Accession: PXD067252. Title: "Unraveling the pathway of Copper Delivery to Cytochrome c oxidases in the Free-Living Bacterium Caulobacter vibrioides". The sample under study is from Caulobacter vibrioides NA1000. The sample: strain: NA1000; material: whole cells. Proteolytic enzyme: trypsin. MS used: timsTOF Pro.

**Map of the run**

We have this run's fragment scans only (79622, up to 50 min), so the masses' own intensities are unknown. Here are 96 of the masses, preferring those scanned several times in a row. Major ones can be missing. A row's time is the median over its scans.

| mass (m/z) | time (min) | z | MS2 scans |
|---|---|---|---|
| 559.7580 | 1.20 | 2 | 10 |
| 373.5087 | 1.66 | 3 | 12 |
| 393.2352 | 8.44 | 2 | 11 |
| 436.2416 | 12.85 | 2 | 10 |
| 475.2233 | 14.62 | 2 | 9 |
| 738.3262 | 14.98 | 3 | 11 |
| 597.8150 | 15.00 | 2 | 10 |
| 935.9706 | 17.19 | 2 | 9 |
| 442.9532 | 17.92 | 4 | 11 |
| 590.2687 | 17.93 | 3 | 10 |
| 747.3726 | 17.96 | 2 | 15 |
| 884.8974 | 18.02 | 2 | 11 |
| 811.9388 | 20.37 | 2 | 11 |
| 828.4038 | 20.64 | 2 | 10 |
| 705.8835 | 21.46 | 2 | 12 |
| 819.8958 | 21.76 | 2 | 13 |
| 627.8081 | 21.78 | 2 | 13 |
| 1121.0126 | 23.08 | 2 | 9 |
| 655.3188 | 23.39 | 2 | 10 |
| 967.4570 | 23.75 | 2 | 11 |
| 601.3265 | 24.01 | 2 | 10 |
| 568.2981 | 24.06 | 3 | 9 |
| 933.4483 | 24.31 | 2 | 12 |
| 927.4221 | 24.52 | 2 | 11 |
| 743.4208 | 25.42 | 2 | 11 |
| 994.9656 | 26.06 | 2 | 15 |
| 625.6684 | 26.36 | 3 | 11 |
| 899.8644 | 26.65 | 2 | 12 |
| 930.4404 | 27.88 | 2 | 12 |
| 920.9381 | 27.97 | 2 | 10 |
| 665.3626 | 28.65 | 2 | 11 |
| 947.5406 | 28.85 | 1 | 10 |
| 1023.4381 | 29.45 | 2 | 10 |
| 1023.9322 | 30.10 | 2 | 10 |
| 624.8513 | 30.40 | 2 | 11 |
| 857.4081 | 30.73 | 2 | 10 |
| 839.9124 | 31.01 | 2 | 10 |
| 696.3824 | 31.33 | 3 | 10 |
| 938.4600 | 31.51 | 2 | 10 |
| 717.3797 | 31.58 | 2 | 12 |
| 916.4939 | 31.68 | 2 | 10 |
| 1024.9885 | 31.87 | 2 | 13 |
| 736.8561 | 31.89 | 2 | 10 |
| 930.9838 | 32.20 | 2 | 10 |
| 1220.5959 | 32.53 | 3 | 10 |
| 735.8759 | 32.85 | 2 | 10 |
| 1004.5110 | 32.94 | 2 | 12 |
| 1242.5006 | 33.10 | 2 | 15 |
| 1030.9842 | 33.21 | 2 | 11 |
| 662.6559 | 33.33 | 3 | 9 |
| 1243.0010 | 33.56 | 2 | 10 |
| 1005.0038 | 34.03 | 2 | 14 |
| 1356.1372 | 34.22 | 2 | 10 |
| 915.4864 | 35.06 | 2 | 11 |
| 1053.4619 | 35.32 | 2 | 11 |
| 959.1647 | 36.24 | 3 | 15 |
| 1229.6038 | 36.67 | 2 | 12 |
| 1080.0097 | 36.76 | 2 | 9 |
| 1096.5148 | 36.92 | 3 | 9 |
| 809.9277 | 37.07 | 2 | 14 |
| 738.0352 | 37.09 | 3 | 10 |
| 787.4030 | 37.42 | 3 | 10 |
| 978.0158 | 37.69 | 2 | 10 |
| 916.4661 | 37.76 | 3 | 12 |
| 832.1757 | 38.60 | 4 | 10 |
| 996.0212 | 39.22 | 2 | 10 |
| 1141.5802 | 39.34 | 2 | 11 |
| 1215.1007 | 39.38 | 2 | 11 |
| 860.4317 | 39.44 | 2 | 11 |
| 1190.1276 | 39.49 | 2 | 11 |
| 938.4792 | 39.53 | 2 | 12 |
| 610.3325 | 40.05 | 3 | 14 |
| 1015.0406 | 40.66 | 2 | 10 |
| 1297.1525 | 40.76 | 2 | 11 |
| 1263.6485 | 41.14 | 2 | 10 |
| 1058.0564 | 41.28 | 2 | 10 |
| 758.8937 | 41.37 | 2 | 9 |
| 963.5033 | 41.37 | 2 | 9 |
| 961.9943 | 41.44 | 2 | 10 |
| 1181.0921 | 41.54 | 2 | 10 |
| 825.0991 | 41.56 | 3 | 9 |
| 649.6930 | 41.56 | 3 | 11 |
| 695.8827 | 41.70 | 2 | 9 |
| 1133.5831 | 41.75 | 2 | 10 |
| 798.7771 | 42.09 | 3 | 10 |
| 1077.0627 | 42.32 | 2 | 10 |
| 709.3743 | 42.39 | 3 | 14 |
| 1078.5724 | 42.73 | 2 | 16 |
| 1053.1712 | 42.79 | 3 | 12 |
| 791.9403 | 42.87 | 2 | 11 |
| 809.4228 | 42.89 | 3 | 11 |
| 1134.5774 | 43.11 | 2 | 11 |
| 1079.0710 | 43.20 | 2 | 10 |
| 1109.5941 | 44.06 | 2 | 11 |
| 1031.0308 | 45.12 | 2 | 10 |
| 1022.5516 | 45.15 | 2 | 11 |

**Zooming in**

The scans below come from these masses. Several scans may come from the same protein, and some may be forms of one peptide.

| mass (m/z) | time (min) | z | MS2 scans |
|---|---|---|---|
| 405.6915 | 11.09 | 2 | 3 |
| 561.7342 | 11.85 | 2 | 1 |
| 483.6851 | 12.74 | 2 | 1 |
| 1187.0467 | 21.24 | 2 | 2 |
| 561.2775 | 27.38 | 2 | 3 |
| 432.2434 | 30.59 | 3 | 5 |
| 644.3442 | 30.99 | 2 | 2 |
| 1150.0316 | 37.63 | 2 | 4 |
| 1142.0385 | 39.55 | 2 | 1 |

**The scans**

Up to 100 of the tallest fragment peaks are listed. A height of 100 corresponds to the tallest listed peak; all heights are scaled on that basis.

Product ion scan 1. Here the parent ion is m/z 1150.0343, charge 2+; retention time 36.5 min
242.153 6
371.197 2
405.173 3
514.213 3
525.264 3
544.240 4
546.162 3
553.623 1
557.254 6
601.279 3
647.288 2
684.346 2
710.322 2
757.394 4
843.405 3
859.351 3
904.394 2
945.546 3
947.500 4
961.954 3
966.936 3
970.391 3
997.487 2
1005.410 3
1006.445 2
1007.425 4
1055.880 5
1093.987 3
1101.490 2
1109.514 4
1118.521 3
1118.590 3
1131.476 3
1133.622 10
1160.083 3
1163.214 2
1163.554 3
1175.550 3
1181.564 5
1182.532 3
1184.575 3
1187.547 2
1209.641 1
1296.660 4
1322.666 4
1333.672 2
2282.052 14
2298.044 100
Fragment annotation:
242.153	b2
371.197	b3
710.322	y6
859.351	b8-NH3
997.487	y9
1005.410	b9
1101.490	b10-NH3
1118.521	b10
1163.554	y11-H2O
1181.564	y11
Candidate: QLESMGETELPSSTVGEM(ox)VMK (prob. 50%) or QLESMGETELPSSTVGEMVM(ox)K (prob. 40%)
Source protein: Transcriptional repressor NrdR (nrdR, B8H533)

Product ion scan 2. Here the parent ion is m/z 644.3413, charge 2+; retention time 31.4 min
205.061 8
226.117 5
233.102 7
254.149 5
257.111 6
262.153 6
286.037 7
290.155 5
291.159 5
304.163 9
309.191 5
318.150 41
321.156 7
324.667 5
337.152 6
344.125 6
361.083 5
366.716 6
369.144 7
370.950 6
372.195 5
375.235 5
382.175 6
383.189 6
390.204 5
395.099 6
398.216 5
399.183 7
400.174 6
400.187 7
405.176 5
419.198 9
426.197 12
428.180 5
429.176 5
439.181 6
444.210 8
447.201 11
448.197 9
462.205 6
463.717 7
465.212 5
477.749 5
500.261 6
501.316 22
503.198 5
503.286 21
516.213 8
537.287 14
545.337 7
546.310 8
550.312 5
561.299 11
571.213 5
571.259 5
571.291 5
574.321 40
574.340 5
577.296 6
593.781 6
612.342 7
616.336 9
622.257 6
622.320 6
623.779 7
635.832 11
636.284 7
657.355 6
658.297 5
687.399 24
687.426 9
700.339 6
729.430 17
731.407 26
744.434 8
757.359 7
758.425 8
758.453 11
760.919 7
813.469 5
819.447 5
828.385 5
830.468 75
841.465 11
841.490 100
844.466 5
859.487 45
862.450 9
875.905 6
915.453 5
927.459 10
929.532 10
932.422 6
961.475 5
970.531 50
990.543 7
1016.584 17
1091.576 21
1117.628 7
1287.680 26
Fragment annotation:
205.061	b2
254.149	b3-CH4SO
290.155	a3
318.150	b3
429.176	b4-H2O
501.316	y5
612.342	parent-CH4SO(2+)
635.832	parent-NH3(2+)
744.434	y8
841.490	y9
970.531	y10
1287.680	parent
Candidate: M(ox)GIEPTAAALAAR (prob. 90%)
Source protein: GntR-family transcriptional regulator (CCNA_00824, A0A0H3C5M5)

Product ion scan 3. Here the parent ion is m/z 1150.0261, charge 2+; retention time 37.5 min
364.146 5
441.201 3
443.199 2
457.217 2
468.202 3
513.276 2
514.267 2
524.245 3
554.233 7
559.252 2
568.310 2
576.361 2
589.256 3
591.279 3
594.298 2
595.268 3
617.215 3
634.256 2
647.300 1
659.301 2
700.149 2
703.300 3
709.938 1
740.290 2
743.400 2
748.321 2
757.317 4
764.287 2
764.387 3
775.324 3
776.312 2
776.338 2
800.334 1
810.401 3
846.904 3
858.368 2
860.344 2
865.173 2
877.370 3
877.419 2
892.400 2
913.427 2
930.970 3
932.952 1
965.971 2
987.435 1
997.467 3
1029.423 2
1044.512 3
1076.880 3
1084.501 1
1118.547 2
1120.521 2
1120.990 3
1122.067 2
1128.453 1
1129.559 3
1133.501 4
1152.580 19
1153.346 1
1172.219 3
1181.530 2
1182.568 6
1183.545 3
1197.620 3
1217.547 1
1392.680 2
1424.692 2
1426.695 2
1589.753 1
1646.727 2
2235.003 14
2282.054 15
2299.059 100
Fragment annotation:
441.201	b4-NH3
589.256	b5
591.279	y11(2+)
757.317	b7-H2O
775.324	b7
846.904	y16-H2O(2+)
858.368	b8-H2O
997.467	y9
1084.501	y10
1589.753	b15
1646.727	b16
2299.059	parent
Candidate: QLESMGETELPSSTVGEM(ox)VMK (prob. 50%) or QLESMGETELPSSTVGEMVM(ox)K (prob. 40%)
Source protein: Transcriptional repressor NrdR (nrdR, B8H533)

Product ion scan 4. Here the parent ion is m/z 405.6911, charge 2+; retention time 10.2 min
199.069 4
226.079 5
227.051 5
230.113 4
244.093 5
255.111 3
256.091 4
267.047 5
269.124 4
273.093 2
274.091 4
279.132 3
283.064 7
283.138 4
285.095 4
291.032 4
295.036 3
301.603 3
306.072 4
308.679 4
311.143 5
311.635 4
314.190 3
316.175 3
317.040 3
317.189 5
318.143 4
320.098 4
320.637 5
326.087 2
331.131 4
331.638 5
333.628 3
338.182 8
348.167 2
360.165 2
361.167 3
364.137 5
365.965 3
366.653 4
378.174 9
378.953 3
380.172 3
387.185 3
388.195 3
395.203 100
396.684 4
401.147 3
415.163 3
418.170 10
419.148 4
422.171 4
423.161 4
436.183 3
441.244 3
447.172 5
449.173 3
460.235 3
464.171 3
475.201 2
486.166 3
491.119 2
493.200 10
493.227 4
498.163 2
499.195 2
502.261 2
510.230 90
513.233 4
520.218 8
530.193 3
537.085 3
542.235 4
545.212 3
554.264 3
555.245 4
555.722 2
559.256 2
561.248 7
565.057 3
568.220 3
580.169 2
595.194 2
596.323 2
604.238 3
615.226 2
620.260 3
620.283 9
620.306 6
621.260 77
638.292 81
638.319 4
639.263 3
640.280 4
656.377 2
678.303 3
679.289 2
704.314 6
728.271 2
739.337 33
Fragment annotation:
230.113	internal-TQ
244.093	internal-QD
283.138	b3-H2O
338.182	y2
361.167	y6-H2O(2+)
378.174	y3-NH3
395.203	y3
396.684	parent-H2O(2+)
493.200	y4-NH3
510.230	y4
620.283	y5-H2O
621.260	y5-NH3
638.292	y5
739.337	y6
Candidate: ATQDGYR (prob. 99%)
Source protein: ATP synthase protein I (CCNA_00374, A0A0H3C5Q8)

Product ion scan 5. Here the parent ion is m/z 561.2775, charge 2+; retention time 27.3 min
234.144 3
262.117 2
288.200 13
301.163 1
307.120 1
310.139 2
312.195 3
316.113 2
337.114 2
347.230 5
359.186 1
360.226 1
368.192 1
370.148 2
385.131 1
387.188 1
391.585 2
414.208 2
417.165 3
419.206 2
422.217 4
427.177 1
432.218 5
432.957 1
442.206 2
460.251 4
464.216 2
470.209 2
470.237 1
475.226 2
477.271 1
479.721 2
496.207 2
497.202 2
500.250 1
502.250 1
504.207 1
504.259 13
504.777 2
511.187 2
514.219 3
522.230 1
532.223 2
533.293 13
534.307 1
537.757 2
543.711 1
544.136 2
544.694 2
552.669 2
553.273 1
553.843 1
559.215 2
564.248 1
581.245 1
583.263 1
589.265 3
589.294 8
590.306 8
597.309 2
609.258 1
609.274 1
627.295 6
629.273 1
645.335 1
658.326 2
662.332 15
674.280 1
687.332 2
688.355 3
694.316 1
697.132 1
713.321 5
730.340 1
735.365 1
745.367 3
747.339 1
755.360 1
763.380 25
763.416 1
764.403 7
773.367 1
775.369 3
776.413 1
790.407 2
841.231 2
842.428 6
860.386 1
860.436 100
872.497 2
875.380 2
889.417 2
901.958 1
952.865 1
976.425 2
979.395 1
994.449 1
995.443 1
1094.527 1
Fragment annotation:
234.144	y2
262.117	b3
316.113	internal-EGE
347.230	y3
387.188	internal-GELS
442.206	b5-H2O
504.259	y9(2+)
533.293	y5
589.265	b6
627.295	internal-PTEGEL
662.332	y6
745.367	y7-H2O
763.380	y7
842.428	y8-H2O
860.436	y8
Candidate: GGFPTEGELSK (prob. 99%)
Source protein: GntR-family transcriptional regulator (CCNA_00824, A0A0H3C5M5)
Likely interfering peptide: ETIDRDYTVEGDLR, charge 3, m/z 561.27; its peaks: y2 288.200, y4 460.251, y5 589.294, b6 730.340, b8 994.449

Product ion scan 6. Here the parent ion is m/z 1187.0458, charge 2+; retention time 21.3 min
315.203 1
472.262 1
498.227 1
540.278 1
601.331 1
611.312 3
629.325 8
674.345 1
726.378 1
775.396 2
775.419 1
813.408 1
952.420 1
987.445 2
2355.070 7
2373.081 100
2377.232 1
Fragment annotation:
315.203	y3
540.278	b6-H2O
601.331	a7
611.312	b7-H2O
629.325	b7
674.345	y8
726.378	b8
775.396	y9
813.408	b9
987.445	y22(2+)
2373.081	parent
Candidate: LSAQASAPSPSGNADEDTGGGSTAPK (prob. 90%)
Source protein: ATP synthase protein I (CCNA_00374, A0A0H3C5Q8)

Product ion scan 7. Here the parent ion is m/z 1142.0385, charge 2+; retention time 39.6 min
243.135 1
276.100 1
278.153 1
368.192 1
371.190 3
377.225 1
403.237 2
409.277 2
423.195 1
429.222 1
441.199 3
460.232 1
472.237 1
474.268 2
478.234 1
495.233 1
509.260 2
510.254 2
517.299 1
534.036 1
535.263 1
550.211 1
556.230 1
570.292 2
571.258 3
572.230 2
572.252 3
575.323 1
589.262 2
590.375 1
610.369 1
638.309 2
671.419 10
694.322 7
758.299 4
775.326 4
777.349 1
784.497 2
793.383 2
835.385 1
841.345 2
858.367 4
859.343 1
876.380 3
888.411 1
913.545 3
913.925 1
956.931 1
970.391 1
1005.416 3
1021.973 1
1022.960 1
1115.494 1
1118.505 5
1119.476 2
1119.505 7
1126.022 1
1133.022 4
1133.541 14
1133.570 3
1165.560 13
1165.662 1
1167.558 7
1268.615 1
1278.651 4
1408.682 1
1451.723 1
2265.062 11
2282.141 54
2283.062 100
Fragment annotation:
276.100	internal-SMG
278.153	y2
371.190	b3
377.225	y3
441.199	b4-NH3
472.237	internal-PSSTV
571.258	b5-H2O
572.230	b5-NH3
589.262	b5
694.322	y6
758.299	b7-NH3
775.326	b7
793.383	y7
858.367	b8-H2O
859.343	b8-NH3
876.380	b8
956.931	y18(2+)
1005.416	b9
1118.505	b10
1119.505	b10 iso1
1133.022	parent-H2O(2+)
1165.560	y11
1278.651	y12
2283.062	parent
Candidate: QLESMGETELPSSTVGEMVMK (prob. 99%)
Source protein: Transcriptional repressor NrdR (nrdR, B8H533)

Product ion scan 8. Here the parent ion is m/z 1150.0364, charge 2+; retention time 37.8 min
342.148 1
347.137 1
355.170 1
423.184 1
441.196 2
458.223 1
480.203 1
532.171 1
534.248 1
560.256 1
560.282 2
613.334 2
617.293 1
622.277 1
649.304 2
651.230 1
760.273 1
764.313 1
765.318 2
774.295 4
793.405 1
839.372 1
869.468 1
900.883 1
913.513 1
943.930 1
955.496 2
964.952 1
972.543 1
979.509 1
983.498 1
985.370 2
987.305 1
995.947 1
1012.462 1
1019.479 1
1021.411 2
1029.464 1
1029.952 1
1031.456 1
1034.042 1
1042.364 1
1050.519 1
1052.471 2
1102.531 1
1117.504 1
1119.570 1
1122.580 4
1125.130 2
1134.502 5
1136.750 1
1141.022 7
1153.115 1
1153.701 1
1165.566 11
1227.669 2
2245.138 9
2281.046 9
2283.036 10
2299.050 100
Compared with scan 7, the neutral mass is about 16.00 Da heavier. Recurring here: scan 7's y11. Shifted by that mass: scan 7's b9 to 1021.411, b10 to 1134.502.
Fragment annotation:
441.196	b4-NH3
458.223	b4
774.295	b7-NH3
793.405	y7
964.952	y18(2+)
1021.411	b9
1029.464	y19(2+)
1050.519	y10-H2O
1134.502	b10
1141.022	parent-H2O(2+)
1165.566	y11
2299.050	parent
Candidate: QLESM(ox)GETELPSSTVGEMVMK (prob. 90%)
Source protein: Transcriptional repressor NrdR (nrdR, B8H533)

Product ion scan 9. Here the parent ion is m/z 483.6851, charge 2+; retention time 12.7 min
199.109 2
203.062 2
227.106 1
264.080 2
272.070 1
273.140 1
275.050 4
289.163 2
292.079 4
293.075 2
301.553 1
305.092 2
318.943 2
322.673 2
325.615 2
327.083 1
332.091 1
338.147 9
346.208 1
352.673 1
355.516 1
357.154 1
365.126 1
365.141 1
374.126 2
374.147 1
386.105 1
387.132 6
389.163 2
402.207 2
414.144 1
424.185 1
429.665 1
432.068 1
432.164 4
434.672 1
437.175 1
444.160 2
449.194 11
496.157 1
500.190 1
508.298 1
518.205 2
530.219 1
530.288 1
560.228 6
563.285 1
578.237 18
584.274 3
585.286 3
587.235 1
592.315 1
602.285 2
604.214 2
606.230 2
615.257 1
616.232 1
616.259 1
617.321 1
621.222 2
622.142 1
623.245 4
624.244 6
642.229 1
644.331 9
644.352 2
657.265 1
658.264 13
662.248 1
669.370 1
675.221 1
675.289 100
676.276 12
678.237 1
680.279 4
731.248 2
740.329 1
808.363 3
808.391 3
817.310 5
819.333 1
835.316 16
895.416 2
Fragment annotation:
264.080	a2
289.163	y3
292.079	b2
338.147	y6(2+)
387.132	internal-C(cam)PE
432.164	y4-NH3
449.194	y4
560.228	y5-H2O
578.237	y5
658.264	y6-NH3
675.289	y6
817.310	y7-H2O
835.316	y7
Candidate: MC(cam)PEC(cam)GGR (prob. 99%)
Source protein: Transcriptional repressor NrdR (nrdR, B8H533)

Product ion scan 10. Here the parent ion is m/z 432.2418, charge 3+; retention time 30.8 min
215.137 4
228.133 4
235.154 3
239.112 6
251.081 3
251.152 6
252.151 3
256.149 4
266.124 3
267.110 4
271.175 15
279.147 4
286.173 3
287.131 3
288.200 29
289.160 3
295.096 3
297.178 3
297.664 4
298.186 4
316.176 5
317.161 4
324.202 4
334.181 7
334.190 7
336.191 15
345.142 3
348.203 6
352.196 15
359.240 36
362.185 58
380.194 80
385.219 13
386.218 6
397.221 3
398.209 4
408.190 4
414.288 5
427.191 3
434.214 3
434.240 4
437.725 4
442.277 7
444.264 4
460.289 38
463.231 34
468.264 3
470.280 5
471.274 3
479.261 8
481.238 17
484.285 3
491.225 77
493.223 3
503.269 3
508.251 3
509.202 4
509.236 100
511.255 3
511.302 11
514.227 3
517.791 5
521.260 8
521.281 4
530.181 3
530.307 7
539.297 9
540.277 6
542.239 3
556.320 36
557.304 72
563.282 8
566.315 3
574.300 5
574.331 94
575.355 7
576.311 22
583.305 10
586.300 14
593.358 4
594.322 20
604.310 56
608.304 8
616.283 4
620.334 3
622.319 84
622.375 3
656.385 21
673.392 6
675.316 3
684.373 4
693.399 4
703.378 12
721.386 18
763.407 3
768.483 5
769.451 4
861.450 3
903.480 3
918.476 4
Fragment annotation:
215.137	a2
239.112	internal-HE-CO
251.152	internal-LH
267.110	internal-HE
271.175	y2-NH3
286.173	internal-TAL
288.200	y2
352.196	a3
359.240	y3
362.185	b3-H2O
380.194	b3
442.277	y4-H2O
460.289	y4
479.261	internal-HELV
481.238	a4
491.225	b4-H2O
509.236	b4
517.791	y9-H2O(2+)
556.320	y5-H2O
557.304	y5-NH3
574.331	y5
594.322	a5
604.310	b5-H2O
622.319	b5
673.392	y6
703.378	b6-H2O
721.386	b6
768.483	y7-H2O
769.451	y7-NH3
918.476	b8-H2O
Candidate: ELHELVNTALR (prob. 99%)
Source protein: GntR-family transcriptional regulator (CCNA_00824, A0A0H3C5M5)

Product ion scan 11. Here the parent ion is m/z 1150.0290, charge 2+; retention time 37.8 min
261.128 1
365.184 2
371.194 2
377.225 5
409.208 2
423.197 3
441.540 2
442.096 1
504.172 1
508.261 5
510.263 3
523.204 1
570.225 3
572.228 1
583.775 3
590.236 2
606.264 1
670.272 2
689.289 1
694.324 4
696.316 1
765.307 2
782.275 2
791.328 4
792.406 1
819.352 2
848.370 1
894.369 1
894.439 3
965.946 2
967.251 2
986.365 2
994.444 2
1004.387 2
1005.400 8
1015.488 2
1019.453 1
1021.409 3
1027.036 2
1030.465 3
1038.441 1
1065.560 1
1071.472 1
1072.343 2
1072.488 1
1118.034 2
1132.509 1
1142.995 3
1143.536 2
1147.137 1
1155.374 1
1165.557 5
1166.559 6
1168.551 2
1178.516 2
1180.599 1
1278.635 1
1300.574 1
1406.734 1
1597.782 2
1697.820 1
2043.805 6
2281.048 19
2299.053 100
Compared with scan 7, this peptide measures about 15.98 Da heavier. The peaks in common include that scan's b3, y3, y6, y11 and y12. Shifted by that mass: that scan's b9 to 1021.409.
Fragment annotation:
261.128	y2-NH3
371.194	b3
377.225	y3
508.261	y4
694.324	y6
791.328	b7
894.439	y8
1004.387	b9-NH3
1021.409	b9
1118.034	parent-CH4SO(2+)
1165.557	y11
1166.559	y11 iso1
1278.635	y12
1300.574	b12-H2O
2299.053	parent
Candidate: QLESM(ox)GETELPSSTVGEMVMK (prob. 90%)
Source protein: Transcriptional repressor NrdR (nrdR, B8H533)

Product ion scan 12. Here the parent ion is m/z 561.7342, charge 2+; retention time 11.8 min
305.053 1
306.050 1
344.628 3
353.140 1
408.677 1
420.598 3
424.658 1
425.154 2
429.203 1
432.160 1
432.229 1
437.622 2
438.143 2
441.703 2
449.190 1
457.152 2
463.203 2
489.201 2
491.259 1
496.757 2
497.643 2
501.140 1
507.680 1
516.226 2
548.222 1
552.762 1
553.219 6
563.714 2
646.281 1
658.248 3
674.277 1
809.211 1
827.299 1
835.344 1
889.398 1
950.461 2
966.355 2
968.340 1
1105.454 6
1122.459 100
Fragment annotation:
432.160	y4-NH3
449.190	y4
553.219	parent-NH3(2+)
646.281	a5
658.248	y6-NH3
674.277	b5
966.355	y8
1122.459	parent
Candidate: RMC(cam)PEC(cam)GGR (prob. 90%)
Source protein: Transcriptional repressor NrdR (nrdR, B8H533)

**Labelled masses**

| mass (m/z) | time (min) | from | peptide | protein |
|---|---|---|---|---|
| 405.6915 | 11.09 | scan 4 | ATQDGYR | ATP synthase protein I (A0A0H3C5Q8) |
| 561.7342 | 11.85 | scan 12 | RMC(cam)PEC(cam)GGR | nrdR |
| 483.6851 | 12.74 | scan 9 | MC(cam)PEC(cam)GGR | nrdR |
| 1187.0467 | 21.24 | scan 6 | LSAQASAPSPSGNADEDTGGGSTAPK | ATP synthase protein I (A0A0H3C5Q8) |
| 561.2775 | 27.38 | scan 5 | GGFPTEGELSK | GntR-family transcriptional regulator (A0A0H3C5M5) |
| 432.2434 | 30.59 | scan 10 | ELHELVNTALR | GntR-family transcriptional regulator (A0A0H3C5M5) |
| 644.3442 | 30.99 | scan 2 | M(ox)GIEPTAAALAAR | GntR-family transcriptional regulator (A0A0H3C5M5) |
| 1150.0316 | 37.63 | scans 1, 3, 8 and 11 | QLESM(ox)GETELPSSTVGEMVMK | nrdR |
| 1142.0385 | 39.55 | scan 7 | QLESMGETELPSSTVGEMVMK | nrdR |

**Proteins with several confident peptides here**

- Scans 1, 3, 7, 8, 9, 11 and 12: 3 peptides of Transcriptional repressor NrdR (nrdR, B8H533). These scans cover residues 29-37 and 94-114 of its 157 residues.
- Scans 2, 5 and 10: 3 peptides of GntR-family transcriptional regulator (CCNA_00824, A0A0H3C5M5). These scans cover residues 29-39, 106-118 and 167-177 of its 242 residues.
- Scans 4 and 6: 2 peptides of ATP synthase protein I (CCNA_00374, A0A0H3C5Q8). These scans cover residues 39-45 and 97-122 of its 126 residues.